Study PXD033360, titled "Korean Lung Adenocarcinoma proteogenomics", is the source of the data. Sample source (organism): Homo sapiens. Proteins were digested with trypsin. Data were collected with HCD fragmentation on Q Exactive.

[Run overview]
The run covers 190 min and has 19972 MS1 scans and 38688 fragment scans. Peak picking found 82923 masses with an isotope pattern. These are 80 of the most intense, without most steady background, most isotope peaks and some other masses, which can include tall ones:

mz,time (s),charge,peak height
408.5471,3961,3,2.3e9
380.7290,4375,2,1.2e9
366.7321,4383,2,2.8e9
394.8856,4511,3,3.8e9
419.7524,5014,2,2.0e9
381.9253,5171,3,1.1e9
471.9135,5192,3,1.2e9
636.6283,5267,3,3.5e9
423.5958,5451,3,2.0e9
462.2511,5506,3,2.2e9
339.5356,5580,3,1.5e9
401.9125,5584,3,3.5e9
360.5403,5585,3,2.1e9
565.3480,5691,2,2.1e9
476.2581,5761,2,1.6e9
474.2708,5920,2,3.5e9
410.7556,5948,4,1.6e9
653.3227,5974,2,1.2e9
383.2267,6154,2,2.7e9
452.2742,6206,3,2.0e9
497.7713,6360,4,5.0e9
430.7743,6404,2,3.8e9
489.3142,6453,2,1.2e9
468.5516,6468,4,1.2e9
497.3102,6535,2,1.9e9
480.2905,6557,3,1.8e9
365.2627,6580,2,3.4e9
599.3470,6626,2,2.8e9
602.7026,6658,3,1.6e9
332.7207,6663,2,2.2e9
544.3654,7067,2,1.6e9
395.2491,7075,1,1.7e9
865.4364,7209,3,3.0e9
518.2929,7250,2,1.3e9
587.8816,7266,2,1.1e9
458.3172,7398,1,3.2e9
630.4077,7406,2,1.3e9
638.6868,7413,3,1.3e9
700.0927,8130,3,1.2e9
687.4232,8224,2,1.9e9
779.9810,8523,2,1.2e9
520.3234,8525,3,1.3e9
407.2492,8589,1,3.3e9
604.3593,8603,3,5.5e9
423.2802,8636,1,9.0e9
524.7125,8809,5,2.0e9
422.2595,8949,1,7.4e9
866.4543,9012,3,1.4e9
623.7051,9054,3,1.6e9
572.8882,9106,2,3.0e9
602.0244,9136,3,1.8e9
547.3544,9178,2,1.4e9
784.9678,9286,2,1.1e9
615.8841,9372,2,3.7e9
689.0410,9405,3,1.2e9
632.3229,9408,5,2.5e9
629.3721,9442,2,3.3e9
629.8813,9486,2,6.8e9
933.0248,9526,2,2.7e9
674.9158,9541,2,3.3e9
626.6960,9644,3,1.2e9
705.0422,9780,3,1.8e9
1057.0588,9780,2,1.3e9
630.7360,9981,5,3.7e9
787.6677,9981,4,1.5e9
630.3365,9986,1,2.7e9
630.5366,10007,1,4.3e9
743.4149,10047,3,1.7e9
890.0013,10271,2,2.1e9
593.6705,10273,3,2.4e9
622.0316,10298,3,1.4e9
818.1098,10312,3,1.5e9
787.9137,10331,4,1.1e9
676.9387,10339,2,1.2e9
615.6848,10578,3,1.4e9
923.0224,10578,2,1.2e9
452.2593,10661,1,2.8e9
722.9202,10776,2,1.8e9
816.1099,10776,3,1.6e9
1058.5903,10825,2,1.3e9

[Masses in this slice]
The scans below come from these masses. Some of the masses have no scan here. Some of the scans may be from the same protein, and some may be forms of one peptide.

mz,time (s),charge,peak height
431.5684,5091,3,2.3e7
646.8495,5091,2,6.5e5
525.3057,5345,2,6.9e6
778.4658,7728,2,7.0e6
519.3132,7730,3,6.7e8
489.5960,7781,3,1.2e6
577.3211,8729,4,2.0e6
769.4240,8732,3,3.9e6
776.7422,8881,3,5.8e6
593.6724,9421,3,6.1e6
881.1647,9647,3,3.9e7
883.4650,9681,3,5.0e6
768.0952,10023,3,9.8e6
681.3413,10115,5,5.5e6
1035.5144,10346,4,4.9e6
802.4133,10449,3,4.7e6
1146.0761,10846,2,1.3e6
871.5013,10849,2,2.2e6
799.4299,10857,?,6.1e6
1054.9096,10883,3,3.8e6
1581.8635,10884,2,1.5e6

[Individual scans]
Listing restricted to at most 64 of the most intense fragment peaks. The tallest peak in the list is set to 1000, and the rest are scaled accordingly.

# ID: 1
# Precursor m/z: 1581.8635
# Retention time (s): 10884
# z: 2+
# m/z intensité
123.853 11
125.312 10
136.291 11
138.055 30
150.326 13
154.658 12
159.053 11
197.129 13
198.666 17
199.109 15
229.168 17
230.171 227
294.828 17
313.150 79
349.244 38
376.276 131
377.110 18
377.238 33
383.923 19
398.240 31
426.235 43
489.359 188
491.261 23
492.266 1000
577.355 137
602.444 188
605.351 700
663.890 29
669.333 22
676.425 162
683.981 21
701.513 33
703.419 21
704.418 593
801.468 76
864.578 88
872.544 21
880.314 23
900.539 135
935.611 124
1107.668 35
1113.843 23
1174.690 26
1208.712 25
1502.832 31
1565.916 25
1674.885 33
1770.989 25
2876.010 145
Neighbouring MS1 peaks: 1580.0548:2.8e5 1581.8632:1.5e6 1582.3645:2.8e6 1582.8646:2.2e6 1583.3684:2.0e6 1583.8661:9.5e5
Best hit: (+229.16)-FDLVPVPTNLYGDFFTGDAYVILK(+229.16)
P(correct): 99%
Source protein: Gelsolin (GSN, P06396)
Assignments:
  197.129 internal-VP
  199.109 internal-PT
  230.171 intact tag
  313.150 internal-PTN
  349.244 a(1)
  376.276 y(1)
  377.238 b(1)
  426.235 internal-PTNL
  489.359 y(2)
  492.266 b(2)
  577.355 a(3)
  602.444 y(3)
  605.351 b(3)
  676.425 a(4)
  701.513 y(4)
  704.418 b(4)
  801.468 b(5)
  864.578 y(5)
  872.544 a(6)
  900.539 b(6)
  935.611 y(6)
  1107.668 y(8)
  1208.712 y(9)
  1674.885 y(13)

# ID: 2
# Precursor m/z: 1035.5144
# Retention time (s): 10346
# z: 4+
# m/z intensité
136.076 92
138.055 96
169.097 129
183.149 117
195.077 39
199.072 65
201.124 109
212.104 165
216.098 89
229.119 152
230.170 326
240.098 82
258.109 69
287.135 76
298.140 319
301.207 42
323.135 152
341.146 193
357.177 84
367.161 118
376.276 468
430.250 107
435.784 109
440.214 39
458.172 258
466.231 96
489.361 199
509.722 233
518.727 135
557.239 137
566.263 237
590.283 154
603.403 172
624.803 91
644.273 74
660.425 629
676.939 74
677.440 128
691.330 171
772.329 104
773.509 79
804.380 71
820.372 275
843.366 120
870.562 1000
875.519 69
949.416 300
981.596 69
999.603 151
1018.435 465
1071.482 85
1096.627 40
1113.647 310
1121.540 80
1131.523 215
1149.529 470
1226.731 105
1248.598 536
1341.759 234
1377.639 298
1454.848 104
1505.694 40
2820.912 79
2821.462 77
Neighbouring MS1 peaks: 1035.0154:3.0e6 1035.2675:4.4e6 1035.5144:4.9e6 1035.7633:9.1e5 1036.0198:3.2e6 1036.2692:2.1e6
Best hit: (+229.16)-AEC(+57.02)TEESIVEQTYAPAEC(+57.02)VSQAIDINEPIGNLK(+229.16) at M+2
P(correct): 80%
Competing matches: (+229.16)-AEC(+57.02)TEESIVEQ(+0.98)TYAPAEC(+57.02)VSQAIDINEPIGNLK(+229.16) at M+1 15%; (+229.16)-AEC(+57.02)TEESIVEQTYAPAEC(+57.02)VSQ(+0.98)AIDINEPIGNLK(+229.16) at M+1 5%
Either deamidation, or the instrument picked a heavier isotope.
Source protein: GA-binding protein alpha chain (GABPA, Q06546)
Assignments for the leading candidate:
  136.076 immonium Y
  169.097 internal-AP
  201.124 internal-SI
  216.098 internal-SQ
  229.119 internal-VE
  230.170 intact tag
  240.098 internal-EQ-18
  258.109 internal-EQ
  287.135 internal-SQA
  298.140 internal-PAE
  301.207 b(1)
  323.135 internal-NEP-18
  341.146 internal-NEP
  357.177 internal-VEQ
  376.276 y(1)
  430.250 b(2)
  435.784 y(6)^2+
  458.172 internal-PAEC(+57.02)
  489.361 y(2)
  557.239 internal-PAEC(+57.02)V
  590.283 b(3)
  603.403 y(3)
  644.273 internal-PAEC(+57.02)VS
  660.425 y(4)
  691.330 b(4)
  773.509 y(5)
  820.372 b(5)
  870.562 y(6)
  949.416 b(6)
  981.596 y(7)-18
  999.603 y(7)
  1018.435 b(7)-18
  1096.627 y(8)-17
  1113.647 y(8)
  1121.540 a(8)
  1131.523 b(8)-18
  1149.529 b(8)
  1226.731 y(9)
  1248.598 b(9)
  1341.759 y(10)
  1377.639 b(10)
  1454.848 y(11)
  1505.694 b(11)

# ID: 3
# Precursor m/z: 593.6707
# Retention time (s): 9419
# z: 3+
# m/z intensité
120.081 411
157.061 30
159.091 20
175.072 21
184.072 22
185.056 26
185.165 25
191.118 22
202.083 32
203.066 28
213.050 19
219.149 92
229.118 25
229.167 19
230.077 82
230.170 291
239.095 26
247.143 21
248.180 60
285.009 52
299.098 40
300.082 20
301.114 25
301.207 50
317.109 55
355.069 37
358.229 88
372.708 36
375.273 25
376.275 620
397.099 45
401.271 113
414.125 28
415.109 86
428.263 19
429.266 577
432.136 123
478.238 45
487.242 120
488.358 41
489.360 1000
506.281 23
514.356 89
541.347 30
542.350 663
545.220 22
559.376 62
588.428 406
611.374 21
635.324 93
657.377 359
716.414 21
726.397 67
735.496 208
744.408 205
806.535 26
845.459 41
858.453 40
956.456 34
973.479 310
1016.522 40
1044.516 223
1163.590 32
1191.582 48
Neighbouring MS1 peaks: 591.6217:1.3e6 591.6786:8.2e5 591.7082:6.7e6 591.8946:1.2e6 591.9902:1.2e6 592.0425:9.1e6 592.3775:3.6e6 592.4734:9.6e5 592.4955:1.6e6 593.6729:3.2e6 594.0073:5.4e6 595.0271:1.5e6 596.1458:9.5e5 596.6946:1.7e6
Best hit: (+229.16)-AGALN(+0.98)SNDAFVLK(+229.16)
P(correct): 99%
Source protein: Gelsolin (GSN, P06396)
Assignments:
  120.081 immonium F
  175.072 internal-N(+0.98)S-28
  184.072 internal-SN-18
  185.056 internal-N(+0.98)S-18
  202.083 internal-SN
  203.066 internal-N(+0.98)S
  219.149 internal-FV-28
  229.118 internal-LN(+0.98)
  230.077 internal-ND
  230.170 intact tag
  247.143 internal-FV
  299.098 internal-N(+0.98)SN-18
  301.114 internal-NDA
  301.207 b(1)
  317.109 internal-N(+0.98)SN
  358.229 b(2)
  376.275 y(1)
  401.271 a(3)
  429.266 b(3)
  432.136 internal-N(+0.98)SND
  489.360 y(2)
  514.356 a(4)
  542.350 b(4)
  588.428 y(3)
  657.377 b(5)
  716.414 a(6)
  726.397 b(6)-18
  735.496 y(4)
  744.408 b(6)
  806.535 y(5)
  858.453 b(7)
  956.456 b(8)-17
  973.479 b(8)
  1016.522 a(9)
  1044.516 b(9)
  1163.590 a(10)
  1191.582 b(10)

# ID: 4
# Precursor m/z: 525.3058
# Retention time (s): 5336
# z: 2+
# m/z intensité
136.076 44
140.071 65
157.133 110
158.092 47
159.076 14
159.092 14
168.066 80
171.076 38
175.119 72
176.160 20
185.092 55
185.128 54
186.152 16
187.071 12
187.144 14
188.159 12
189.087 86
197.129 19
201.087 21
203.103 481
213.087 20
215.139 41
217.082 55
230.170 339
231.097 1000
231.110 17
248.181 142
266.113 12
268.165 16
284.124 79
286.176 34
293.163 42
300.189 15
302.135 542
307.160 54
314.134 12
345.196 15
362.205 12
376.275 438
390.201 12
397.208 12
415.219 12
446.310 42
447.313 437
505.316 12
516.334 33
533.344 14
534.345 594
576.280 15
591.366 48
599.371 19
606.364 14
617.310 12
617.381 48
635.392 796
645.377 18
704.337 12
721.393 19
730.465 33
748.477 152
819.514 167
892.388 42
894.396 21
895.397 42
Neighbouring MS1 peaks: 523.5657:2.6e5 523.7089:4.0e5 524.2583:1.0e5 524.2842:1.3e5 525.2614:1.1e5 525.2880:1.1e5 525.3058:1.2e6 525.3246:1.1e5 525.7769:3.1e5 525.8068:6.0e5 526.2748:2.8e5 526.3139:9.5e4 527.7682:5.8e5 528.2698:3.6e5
Best hit: TEALTSAK(+229.16)
P(correct): 99%
Source protein: Gelsolin (GSN, P06396)
Assignments:
  157.133 internal-AL-28
  159.076 internal-SA
  171.076 internal-TS-18
  185.128 internal-AL
  187.144 internal-LT-28
  189.087 internal-TS
  197.129 internal-LT-18
  201.087 internal-EA
  203.103 a(2)
  213.087 b(2)-18
  215.139 internal-LT
  230.170 intact tag
  231.097 b(2)
  268.165 internal-ALT-18
  284.124 b(3)-18
  286.176 internal-ALT
  302.135 b(3)
  376.275 y(1)
  397.208 b(4)-18
  415.219 b(4)
  447.313 y(2)
  516.334 y(3)-18
  534.345 y(3)
  617.381 y(4)-18
  635.392 y(4)
  730.465 y(5)-18
  748.477 y(5)
  819.514 y(6)

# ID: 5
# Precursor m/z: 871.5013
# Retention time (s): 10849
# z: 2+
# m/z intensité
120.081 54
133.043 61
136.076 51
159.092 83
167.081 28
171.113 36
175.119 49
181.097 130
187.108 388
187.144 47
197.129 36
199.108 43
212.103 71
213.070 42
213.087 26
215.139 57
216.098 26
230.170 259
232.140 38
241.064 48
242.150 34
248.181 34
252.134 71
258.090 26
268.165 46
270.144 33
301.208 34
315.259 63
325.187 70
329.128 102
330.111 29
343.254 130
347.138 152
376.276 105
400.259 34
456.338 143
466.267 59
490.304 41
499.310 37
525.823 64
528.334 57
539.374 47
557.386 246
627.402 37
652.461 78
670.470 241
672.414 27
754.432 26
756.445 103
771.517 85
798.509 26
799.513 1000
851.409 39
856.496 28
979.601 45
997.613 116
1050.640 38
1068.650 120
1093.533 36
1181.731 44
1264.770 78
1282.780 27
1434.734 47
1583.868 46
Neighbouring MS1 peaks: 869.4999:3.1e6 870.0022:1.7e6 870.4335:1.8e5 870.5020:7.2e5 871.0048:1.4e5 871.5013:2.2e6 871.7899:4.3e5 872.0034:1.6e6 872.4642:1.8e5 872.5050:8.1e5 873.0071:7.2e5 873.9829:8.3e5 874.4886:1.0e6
Best hit: (+229.16)-ILTLEPTALTIC(+57.02)PA
P(correct): 99%
Source protein: Butyrophilin subfamily 3 member A1 (BTN3A1, O00481)
Assignments:
  133.043 immonium C(cam)
  171.113 internal-PT-28
  181.097 internal-PT-18
  187.108 y(2)
  187.144 internal-LT-28
  197.129 internal-LT-18
  199.108 internal-PT
  215.139 internal-LT
  230.170 intact tag
  252.134 internal-PTA-18
  258.090 internal-C(+57.02)P
  270.144 internal-PTA
  315.259 a(1)
  329.128 y(3)-18
  343.254 b(1)
  347.138 y(3)
  456.338 b(2)
  539.374 b(3)-18
  557.386 b(3)
  652.461 b(4)-18
  670.470 b(4)
  771.517 a(5)
  799.513 b(5)
  979.601 b(7)-18
  997.613 b(7)
  1050.640 b(8)-18
  1068.650 b(8)
  1181.731 b(9)
  1264.770 b(10)-18
  1282.780 b(10)

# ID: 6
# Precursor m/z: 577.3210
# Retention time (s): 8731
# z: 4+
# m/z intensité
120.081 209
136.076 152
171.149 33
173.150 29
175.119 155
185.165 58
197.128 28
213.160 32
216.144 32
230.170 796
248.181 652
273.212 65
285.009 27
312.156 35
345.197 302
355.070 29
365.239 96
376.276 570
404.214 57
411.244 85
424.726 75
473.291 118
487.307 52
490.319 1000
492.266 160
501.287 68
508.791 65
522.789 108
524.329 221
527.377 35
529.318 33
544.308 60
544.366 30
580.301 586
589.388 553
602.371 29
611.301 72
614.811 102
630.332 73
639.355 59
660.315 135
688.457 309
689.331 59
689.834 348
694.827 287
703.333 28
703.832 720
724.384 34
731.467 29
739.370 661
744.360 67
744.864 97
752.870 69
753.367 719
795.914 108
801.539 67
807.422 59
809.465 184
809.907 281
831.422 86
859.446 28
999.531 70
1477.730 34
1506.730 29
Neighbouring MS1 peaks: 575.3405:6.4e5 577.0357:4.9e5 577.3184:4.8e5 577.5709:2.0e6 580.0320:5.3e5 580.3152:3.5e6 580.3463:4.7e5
Best hit: (+229.16)-FDAERPVDC(+57.02)SVIVVNK(+229.16)
P(correct): 98%
Source protein: Nuclear receptor coactivator 5 (NCOA5, Q9HCD5)
Assignments:
  120.081 immonium F
  185.165 internal-VI-28
  197.128 internal-PV
  213.160 internal-VI
  230.170 intact tag
  312.156 internal-PVD
  376.276 y(1)
  424.726 b(5)^2+
  473.291 y(2)-17
  490.319 y(2)
  492.266 b(2)
  522.789 b(7)^2+
  580.301 b(8)^2+
  589.388 y(3)
  660.315 b(9)^2+
  688.457 y(4)
  694.827 b(10)-18^2+
  703.832 b(10)^2+
  744.360 b(11)-18^2+
  744.864 b(11)-18^2+ M+1
  753.367 b(11)^2+
  801.539 y(5)
  809.907 b(12)^2+
  831.422 b(5)-17
  859.446 b(13)^2+

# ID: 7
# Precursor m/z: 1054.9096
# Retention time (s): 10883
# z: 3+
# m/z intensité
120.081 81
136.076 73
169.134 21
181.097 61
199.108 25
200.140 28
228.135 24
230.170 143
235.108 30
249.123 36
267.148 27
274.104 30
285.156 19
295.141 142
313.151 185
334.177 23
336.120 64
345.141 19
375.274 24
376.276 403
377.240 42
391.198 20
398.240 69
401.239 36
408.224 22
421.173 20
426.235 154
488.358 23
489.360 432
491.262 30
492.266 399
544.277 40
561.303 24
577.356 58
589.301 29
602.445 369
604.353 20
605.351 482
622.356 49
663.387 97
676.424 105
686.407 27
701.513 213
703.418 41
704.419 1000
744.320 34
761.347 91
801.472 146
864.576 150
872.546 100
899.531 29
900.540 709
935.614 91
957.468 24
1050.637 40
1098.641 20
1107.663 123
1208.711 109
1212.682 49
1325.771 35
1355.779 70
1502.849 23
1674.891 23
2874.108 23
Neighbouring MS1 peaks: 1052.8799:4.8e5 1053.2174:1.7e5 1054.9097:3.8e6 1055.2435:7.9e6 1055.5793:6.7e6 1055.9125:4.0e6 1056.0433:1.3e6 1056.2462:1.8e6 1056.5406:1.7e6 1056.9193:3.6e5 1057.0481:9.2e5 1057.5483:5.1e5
The same neutral mass as scan 1, at another charge and at about the same time. Shared peaks include that scan's y(2), y(3), y(4), y(5), y(6), y(8), y(9) and y(13).
Best hit: (+229.16)-FDLVPVPTNLYGDFFTGDAYVILK(+229.16)
P(correct): 99%
Source protein: Gelsolin (GSN, P06396)
Assignments:
  120.081 immonium F
  136.076 immonium Y
  181.097 internal-PT-18
  199.108 internal-PT
  200.140 internal-NL-28
  228.135 internal-NL
  230.170 intact tag
  235.108 internal-AY
  249.123 internal-FT
  274.104 internal-TGD
  295.141 internal-PTN-18
  313.151 internal-PTN
  334.177 internal-LYG
  336.120 internal-YGD
  345.141 internal-TGDA
  376.276 y(1)
  377.240 b(1)
  391.198 internal-NLY
  421.173 internal-FTGD
  426.235 internal-PTNL
  489.360 y(2)
  492.266 b(2)
  577.356 a(3)
  589.301 internal-PTNLY
  602.445 y(3)
  605.351 b(3)
  622.356 internal-PVPTNL
  676.424 a(4)
  686.407 b(4)-18
  701.513 y(4)
  704.419 b(4)
  801.472 b(5)
  864.576 y(5)
  872.546 a(6)
  900.540 b(6)
  935.614 y(6)
  1050.637 y(7)
  1098.641 b(8)
  1107.663 y(8)
  1208.711 y(9)
  1212.682 b(9)
  1325.771 b(10)
  1355.779 y(10)
  1502.849 y(11)
  1674.891 y(13)

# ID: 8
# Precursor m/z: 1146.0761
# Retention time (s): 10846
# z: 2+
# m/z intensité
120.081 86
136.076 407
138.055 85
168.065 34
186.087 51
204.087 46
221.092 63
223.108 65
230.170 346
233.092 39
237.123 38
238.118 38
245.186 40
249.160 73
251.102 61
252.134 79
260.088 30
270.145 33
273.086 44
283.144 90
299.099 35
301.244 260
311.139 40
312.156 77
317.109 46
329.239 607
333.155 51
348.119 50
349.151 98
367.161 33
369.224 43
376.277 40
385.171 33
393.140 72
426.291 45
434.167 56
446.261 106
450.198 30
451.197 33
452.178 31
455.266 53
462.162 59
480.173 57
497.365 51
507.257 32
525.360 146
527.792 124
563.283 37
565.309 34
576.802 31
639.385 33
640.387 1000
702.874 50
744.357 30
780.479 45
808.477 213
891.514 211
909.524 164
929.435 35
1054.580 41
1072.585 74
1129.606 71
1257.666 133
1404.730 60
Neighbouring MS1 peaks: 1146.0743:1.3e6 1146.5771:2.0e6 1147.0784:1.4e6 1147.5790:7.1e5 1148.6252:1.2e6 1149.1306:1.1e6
Best hit: (+229.16)-VPVDPATYGQFYGGDSYII
P(correct): 99%
Source protein: Gelsolin (GSN, P06396)
Assignments:
  120.081 immonium F
  136.076 immonium Y
  186.087 internal-GQ
  221.092 internal-YG
  223.108 internal-SY-28
  230.170 intact tag
  233.092 internal-SY-18
  245.186 y(2)
  251.102 internal-SY
  252.134 internal-PAT-18
  260.088 internal-GDS
  270.145 internal-PAT
  283.144 internal-FY-28
  301.244 a(1)
  311.139 internal-FY
  312.156 internal-PVD
  317.109 internal-GGDS
  329.239 b(1)
  333.155 internal-GQF
  349.151 internal-YGQ
  385.171 internal-DPAT
  393.140 internal-YGGD
  426.291 b(2)
  450.198 internal-TYGQ
  497.365 a(3)
  525.360 b(3)
  640.387 b(4)
  780.479 a(6)
  808.477 b(6)
  891.514 b(7)-18
  909.524 b(7)
  1054.580 b(8)-18
  1072.585 b(8)
  1129.606 b(9)
  1257.666 b(10)
  1404.730 b(11)

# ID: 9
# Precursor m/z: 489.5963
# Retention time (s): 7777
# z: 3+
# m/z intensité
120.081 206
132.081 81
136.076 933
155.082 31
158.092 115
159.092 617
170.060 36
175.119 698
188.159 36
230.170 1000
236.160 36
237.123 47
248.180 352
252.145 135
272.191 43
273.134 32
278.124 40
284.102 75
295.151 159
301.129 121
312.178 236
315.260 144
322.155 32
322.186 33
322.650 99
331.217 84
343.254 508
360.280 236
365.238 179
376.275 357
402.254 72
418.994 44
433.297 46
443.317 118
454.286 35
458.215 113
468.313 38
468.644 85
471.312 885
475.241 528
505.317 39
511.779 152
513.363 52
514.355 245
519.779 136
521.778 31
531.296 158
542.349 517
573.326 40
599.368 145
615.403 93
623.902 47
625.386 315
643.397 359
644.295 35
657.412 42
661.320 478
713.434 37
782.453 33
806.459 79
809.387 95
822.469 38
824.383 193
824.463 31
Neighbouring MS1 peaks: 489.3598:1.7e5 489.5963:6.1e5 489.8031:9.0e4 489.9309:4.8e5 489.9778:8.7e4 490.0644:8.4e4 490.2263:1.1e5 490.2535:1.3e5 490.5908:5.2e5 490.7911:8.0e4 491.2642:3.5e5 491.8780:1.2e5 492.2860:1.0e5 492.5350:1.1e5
Best hit: (+229.16)-LQATYWYHR
P(correct): 99%
Source protein: Spectrin alpha chain, erythrocytic 1 (SPTA1, P02549)
Assignments:
  136.076 immonium Y
  158.092 y(1)-17
  159.092 immonium W
  175.119 y(1)
  230.170 intact tag
  273.134 internal-YH-28
  295.151 y(2)-17
  301.129 internal-YH
  312.178 y(2)
  315.260 a(1)
  322.650 y(4)-17^2+
  343.254 b(1)
  443.317 a(2)
  454.286 b(2)-17
  458.215 y(3)-17
  471.312 b(2)
  475.241 y(3)
  514.355 a(3)
  542.349 b(3)
  615.403 a(4)
  625.386 b(4)-18
  643.397 b(4)
  644.295 y(4)-17
  661.320 y(4)
  806.459 b(5)
  824.383 y(5)

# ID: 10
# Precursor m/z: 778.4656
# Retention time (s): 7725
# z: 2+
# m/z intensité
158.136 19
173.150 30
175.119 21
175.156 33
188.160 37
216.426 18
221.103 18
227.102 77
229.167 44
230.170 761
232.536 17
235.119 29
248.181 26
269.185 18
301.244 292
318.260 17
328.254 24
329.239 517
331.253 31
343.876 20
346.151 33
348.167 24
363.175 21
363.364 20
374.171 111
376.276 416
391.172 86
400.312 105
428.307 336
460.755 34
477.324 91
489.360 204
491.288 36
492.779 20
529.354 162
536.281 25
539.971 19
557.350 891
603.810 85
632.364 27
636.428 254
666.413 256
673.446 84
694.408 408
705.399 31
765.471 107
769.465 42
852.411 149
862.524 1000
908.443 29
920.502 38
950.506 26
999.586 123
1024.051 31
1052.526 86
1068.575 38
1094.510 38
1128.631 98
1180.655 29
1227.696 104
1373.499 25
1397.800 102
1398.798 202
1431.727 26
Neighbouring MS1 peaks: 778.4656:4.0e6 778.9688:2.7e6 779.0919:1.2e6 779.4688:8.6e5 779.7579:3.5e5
Best hit: (+229.16)-VVEHPEFLK(+229.16)
P(correct): 99%
Source protein: Gelsolin (GSN, P06396)
Assignments:
  227.102 internal-PE
  230.170 intact tag
  235.119 internal-HP
  301.244 a(1)
  329.239 b(1)
  374.171 internal-PEF
  376.276 y(1)
  400.312 a(2)
  428.307 b(2)
  460.755 b(6)^2+
  489.360 y(2)
  491.288 y(6)-18^2+
  529.354 a(3)
  557.350 b(3)
  636.428 y(3)
  666.413 a(4)
  694.408 b(4)
  765.471 y(4)
  769.465 prec-18^2+
  862.524 y(5)
  920.502 b(6)
  999.586 y(6)
  1128.631 y(7)
  1180.655 b(8)
  1227.696 y(8)

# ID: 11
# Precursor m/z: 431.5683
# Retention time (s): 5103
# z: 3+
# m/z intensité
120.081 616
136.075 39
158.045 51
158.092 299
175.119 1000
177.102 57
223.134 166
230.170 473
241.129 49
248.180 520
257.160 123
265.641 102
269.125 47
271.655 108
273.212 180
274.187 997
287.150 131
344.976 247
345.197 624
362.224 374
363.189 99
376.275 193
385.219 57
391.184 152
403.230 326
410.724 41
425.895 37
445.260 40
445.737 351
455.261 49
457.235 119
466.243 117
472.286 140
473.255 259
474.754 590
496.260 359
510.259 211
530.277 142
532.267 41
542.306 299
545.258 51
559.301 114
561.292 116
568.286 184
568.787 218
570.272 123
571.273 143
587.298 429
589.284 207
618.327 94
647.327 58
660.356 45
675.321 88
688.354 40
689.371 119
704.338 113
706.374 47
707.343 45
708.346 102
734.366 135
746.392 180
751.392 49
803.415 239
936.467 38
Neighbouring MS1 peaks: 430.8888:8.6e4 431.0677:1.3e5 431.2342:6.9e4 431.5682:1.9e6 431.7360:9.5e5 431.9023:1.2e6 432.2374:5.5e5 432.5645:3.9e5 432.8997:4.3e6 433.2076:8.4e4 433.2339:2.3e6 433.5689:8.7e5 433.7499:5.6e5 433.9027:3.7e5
Best hit: (+229.16)-DQGGFREVR
P(correct): 99%
Source protein: Far upstream element-binding protein 1 (FUBP1, Q96AE4)
Assignments:
  120.081 immonium F
  158.092 y(1)-17
  175.119 y(1)
  230.170 intact tag
  257.160 y(2)-17
  271.655 y(4)-17^2+
  274.187 y(2)
  345.197 b(1)
  385.219 y(3)-18
  403.230 y(3)
  410.724 y(7)^2+
  425.895 prec-17^3+
  445.260 a(2)
  445.737 b(6)^2+
  466.243 y(8)-17^2+
  473.255 b(2)
  474.754 y(8)^2+
  510.259 b(7)^2+
  530.277 b(3)
  542.306 y(4)-17
  559.301 a(4)
  570.272 b(4)-17
  587.298 b(4)
  689.371 y(5)-17
  706.374 a(5)
  734.366 b(5)
  746.392 y(6)-17
  803.415 y(7)-17

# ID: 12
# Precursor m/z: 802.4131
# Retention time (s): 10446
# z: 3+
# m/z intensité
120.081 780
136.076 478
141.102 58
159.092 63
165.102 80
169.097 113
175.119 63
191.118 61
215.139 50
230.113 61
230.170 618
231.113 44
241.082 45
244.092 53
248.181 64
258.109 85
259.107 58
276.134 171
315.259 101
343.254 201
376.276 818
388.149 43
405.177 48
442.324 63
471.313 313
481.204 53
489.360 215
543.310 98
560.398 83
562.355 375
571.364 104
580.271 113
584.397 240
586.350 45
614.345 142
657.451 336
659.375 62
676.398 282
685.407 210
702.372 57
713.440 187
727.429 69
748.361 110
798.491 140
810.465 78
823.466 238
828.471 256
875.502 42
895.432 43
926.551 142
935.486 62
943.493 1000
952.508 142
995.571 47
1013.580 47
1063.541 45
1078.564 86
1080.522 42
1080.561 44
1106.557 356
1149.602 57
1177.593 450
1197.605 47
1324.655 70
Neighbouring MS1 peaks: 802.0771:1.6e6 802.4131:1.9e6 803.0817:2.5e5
Best hit: (+229.16)-LQLEDDYAFQEFNWK(+229.16) at M+1
P(correct): 99%
Source protein: Spectrin alpha chain, erythrocytic 1 (SPTA1, P02549)
Assignments:
  120.081 immonium F
  136.076 immonium Y
  159.092 immonium W
  230.113 internal-QE-28
  230.170 intact tag
  258.109 internal-QE
  276.134 internal-FQ
  315.259 a(1)
  343.254 b(1)
  376.276 y(1)
  405.177 internal-FQE
  471.313 b(2)
  562.355 y(2)
  584.397 b(3)
  659.375 y(3)-17
  676.398 y(3)
  713.440 b(4)
  823.466 y(4)
  828.471 b(5)
  935.486 y(5)-17
  943.493 b(6)
  952.508 y(5)
  1063.541 y(6)-17
  1078.564 a(7)
  1080.561 y(6)
  1106.557 b(7)
  1149.602 a(8)
  1177.593 b(8)
  1324.655 b(9)

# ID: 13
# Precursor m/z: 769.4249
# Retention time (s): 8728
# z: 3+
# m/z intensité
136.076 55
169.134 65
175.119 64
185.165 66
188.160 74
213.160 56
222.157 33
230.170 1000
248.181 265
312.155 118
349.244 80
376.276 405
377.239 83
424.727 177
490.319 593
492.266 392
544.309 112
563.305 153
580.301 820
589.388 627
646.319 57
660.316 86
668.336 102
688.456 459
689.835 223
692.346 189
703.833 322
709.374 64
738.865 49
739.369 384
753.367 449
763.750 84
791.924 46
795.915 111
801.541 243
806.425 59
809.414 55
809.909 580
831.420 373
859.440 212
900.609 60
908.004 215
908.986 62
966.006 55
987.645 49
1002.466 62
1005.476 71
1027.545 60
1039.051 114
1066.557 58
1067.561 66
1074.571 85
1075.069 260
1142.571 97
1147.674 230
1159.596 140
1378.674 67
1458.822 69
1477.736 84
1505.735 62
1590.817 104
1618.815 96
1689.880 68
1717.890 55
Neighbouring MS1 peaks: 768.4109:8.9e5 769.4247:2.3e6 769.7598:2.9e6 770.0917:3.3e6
The same neutral mass as scan 6, at another charge and at about the same time. Recurring here: scan 6's b(11)^2+, b(12)^2+, b(13)^2+, y(1), y(2), y(3), y(4) and y(5).
Best hit: (+229.16)-FDAERPVDC(+57.02)SVIVVNK(+229.16)
P(correct): 99%
Source protein: Nuclear receptor coactivator 5 (NCOA5, Q9HCD5)
Assignments:
  185.165 internal-VI-28
  213.160 internal-VI
  230.170 intact tag
  312.155 internal-PVD
  349.244 a(1)
  376.276 y(1)
  377.239 b(1)
  424.727 b(5)^2+
  490.319 y(2)
  492.266 b(2)
  563.305 b(3)
  580.301 b(8)^2+
  589.388 y(3)
  660.316 b(9)^2+
  688.456 y(4)
  692.346 b(4)
  703.833 b(10)^2+
  753.367 b(11)^2+
  763.750 prec-17^3+
  801.541 y(5)
  809.909 b(12)^2+
  831.420 b(5)-17
  859.440 b(13)^2+
  900.609 y(6)
  908.004 y(14)^2+
  908.986 b(14)^2+
  966.006 b(15)^2+
  987.645 y(7)
  1027.545 b(7)-17
  1142.571 b(8)-17
  1147.674 y(8)
  1159.596 b(8)
  1458.822 y(11)
  1477.736 a(11)
  1505.735 b(11)
  1590.817 a(12)
  1618.815 b(12)
  1689.880 a(13)
  1717.890 b(13)

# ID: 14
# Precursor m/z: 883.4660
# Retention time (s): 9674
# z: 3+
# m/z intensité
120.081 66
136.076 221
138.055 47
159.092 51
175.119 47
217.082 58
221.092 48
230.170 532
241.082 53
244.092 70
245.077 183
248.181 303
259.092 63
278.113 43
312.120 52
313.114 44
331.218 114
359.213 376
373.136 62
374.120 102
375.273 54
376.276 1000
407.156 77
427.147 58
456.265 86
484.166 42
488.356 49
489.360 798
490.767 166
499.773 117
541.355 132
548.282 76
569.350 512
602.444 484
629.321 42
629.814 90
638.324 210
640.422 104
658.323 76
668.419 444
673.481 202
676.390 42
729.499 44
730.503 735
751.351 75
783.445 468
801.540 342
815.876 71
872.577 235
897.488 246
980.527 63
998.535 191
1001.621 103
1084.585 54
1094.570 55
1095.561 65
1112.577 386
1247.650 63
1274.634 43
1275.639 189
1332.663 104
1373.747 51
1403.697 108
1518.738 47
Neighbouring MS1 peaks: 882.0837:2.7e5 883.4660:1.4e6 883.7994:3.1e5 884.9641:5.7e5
Best hit: (+229.16)-EPIVDNTNYGADEEAAGALLK(+229.16)
P(correct): 99%
Source protein: Spectrin alpha chain, erythrocytic 1 (SPTA1, P02549)
Assignments:
  136.076 immonium Y
  217.082 internal-DE-28
  221.092 internal-YG
  230.170 intact tag
  241.082 internal-EE-18
  244.092 internal-GAD
  245.077 internal-DE
  259.092 internal-EE
  278.113 internal-NY
  331.218 a(1)
  359.213 b(1)
  373.136 internal-GADE
  374.120 internal-DEE
  376.276 y(1)
  407.156 internal-YGAD
  456.265 b(2)
  489.360 y(2)
  541.355 a(3)
  569.350 b(3)
  602.444 y(3)
  640.422 a(4)
  668.419 b(4)
  673.481 y(4)
  730.503 y(5)
  783.445 b(5)
  801.540 y(6)
  872.577 y(7)
  897.488 b(6)
  980.527 b(7)-18
  998.535 b(7)
  1001.621 y(8)
  1084.585 a(8)
  1094.570 b(8)-18
  1095.561 b(8)-17
  1112.577 b(8)
  1247.650 a(9)
  1275.639 b(9)
  1332.663 b(10)
  1373.747 y(12)
  1403.697 b(11)
  1518.738 b(12)

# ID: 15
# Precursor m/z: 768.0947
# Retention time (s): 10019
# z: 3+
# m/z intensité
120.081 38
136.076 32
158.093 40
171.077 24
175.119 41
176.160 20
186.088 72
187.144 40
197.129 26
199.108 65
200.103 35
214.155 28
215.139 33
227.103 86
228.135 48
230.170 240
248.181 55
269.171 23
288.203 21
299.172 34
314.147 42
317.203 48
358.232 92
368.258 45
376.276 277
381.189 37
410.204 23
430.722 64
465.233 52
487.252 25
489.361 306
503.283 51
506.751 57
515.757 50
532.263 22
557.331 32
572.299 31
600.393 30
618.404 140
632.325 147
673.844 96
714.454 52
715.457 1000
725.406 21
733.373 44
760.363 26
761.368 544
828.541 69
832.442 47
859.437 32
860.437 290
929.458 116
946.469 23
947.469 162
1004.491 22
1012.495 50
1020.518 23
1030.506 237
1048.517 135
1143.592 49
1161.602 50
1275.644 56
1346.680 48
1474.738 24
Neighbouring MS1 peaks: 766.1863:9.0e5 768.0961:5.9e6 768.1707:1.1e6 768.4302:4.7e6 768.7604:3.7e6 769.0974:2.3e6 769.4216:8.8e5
Best hit: (+229.16)-SWEEVSTLNAQIPELK(+229.16)
P(correct): 99%
Source protein: C-type lectin domain family 4 member K (CD207, Q9UJ71)
Assignments:
  158.093 internal-NA-28
  186.088 internal-NA
  187.144 internal-TL-28
  197.129 internal-TL-18
  199.108 internal-PE-28
  200.103 internal-AQ
  215.139 internal-TL
  227.103 internal-PE
  228.135 internal-LN
  230.170 intact tag
  299.172 internal-LNA
  314.147 internal-NAQ
  317.203 b(1)
  358.232 y(4)^2+
  376.276 y(1)
  489.361 y(2)
  503.283 b(2)
  600.393 y(3)-18
  618.404 y(3)
  632.325 b(3)
  715.457 y(4)
  733.373 a(4)
  761.368 b(4)
  828.541 y(5)
  832.442 a(5)
  860.437 b(5)
  929.458 b(6)-18
  947.469 b(6)
  1020.518 a(7)
  1030.506 b(7)-18
  1048.517 b(7)
  1143.592 b(8)-18
  1161.602 b(8)
  1275.644 b(9)
  1346.680 b(10)
  1474.738 b(11)

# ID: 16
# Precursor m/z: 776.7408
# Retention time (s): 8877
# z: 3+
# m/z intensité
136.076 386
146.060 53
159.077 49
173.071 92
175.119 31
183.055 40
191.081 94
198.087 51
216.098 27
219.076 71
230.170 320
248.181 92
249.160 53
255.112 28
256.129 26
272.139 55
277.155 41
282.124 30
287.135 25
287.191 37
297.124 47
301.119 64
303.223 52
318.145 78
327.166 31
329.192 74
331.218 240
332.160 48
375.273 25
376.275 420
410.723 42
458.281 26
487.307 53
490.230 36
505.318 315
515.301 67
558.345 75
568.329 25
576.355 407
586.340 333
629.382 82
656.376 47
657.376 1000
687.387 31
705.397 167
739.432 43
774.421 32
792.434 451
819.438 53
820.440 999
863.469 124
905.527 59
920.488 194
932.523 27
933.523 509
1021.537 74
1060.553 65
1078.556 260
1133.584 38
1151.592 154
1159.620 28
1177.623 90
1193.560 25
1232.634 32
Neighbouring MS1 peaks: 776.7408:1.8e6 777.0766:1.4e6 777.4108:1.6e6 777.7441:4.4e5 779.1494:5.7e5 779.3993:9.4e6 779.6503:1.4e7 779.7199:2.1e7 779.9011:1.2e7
Best hit: (+229.16)-TPSAAYLW(+31.99)VGTGASEAEK(+229.16)
P(correct): 90%
Source protein: Gelsolin (GSN, P06396)
Assignments:
  136.076 immonium Y
  159.077 internal-SA
  198.087 internal-GTG-18
  216.098 internal-GTG
  230.170 intact tag
  249.160 internal-YL-28
  256.129 internal-PSA
  277.155 internal-YL
  287.135 internal-GTGA
  303.223 a(1)
  318.145 internal-W(+31.99)V
  327.166 internal-PSAA
  331.218 b(1)
  332.160 internal-LW(+31.99)
  376.275 y(1)
  487.307 a(3)
  490.230 internal-PSAAY
  505.318 y(2)
  515.301 b(3)
  558.345 y(3)-18
  568.329 b(4)-18
  576.355 y(3)
  586.340 b(4)
  629.382 a(5)
  657.376 b(5)
  687.387 y(4)-18
  705.397 y(4)
  774.421 y(5)-18
  792.434 y(5)
  820.440 b(6)
  863.469 y(6)
  905.527 a(7)
  920.488 y(7)
  933.523 b(7)
  1021.537 y(8)
  1060.553 y(9)-18
  1078.556 y(9)
  1133.584 b(8)-18
  1151.592 b(8)
  1159.620 y(10)-18
  1177.623 y(10)

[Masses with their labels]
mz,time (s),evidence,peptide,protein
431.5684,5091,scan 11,(+229.16)-DQGGFREVR,FUBP1
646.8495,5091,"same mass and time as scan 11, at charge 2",(+229.16)-DQGGFREVR,FUBP1
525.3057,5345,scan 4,TEALTSAK(+229.16),GSN
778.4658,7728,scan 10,(+229.16)-VVEHPEFLK(+229.16),GSN
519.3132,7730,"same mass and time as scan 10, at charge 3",(+229.16)-VVEHPEFLK(+229.16),GSN
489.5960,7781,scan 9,(+229.16)-LQATYWYHR,SPTA1
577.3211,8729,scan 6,(+229.16)-FDAERPVDC(+57.02)SVIVVNK(+229.16),NCOA5
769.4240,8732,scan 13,(+229.16)-FDAERPVDC(+57.02)SVIVVNK(+229.16),NCOA5
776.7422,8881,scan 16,(+229.16)-TPSAAYLW(+31.99)VGTGASEAEK(+229.16),GSN
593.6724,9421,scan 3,(+229.16)-AGALN(+0.98)SNDAFVLK(+229.16),GSN
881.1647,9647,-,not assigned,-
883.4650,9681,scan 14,(+229.16)-EPIVDNTNYGADEEAAGALLK(+229.16),SPTA1
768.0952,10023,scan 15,(+229.16)-SWEEVSTLNAQIPELK(+229.16),CD207
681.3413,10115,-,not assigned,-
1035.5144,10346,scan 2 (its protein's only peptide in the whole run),(+229.16)-AEC(+57.02)TEESIVEQTYAPAEC(+57.02)VSQAIDINEPIGNLK(+229.16) at M+2 (uncertain),GABPA (rests on one peptide)
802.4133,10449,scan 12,(+229.16)-LQLEDDYAFQEFNWK(+229.16) at M+1,SPTA1
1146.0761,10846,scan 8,(+229.16)-VPVDPATYGQFYGGDSYII,GSN
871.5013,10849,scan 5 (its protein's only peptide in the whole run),(+229.16)-ILTLEPTALTIC(+57.02)PA,BTN3A1 (rests on one peptide)
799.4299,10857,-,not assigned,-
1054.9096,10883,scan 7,(+229.16)-FDLVPVPTNLYGDFFTGDAYVILK(+229.16),GSN
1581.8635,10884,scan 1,(+229.16)-FDLVPVPTNLYGDFFTGDAYVILK(+229.16),GSN

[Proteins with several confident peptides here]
- Scans 1, 3, 4, 7, 8, 10 and 16: 6 peptides of Gelsolin (GSN, P06396). These scans cover residues 53-61, 76-99, 458-476, 585-615 and 721-728 of its 782 residues.
- Scans 9, 12 and 14: 3 peptides of Spectrin alpha chain, erythrocytic 1 (SPTA1, P02549). These scans cover residues 366-374, 919-939 and 1922-1936 of its 2419 residues.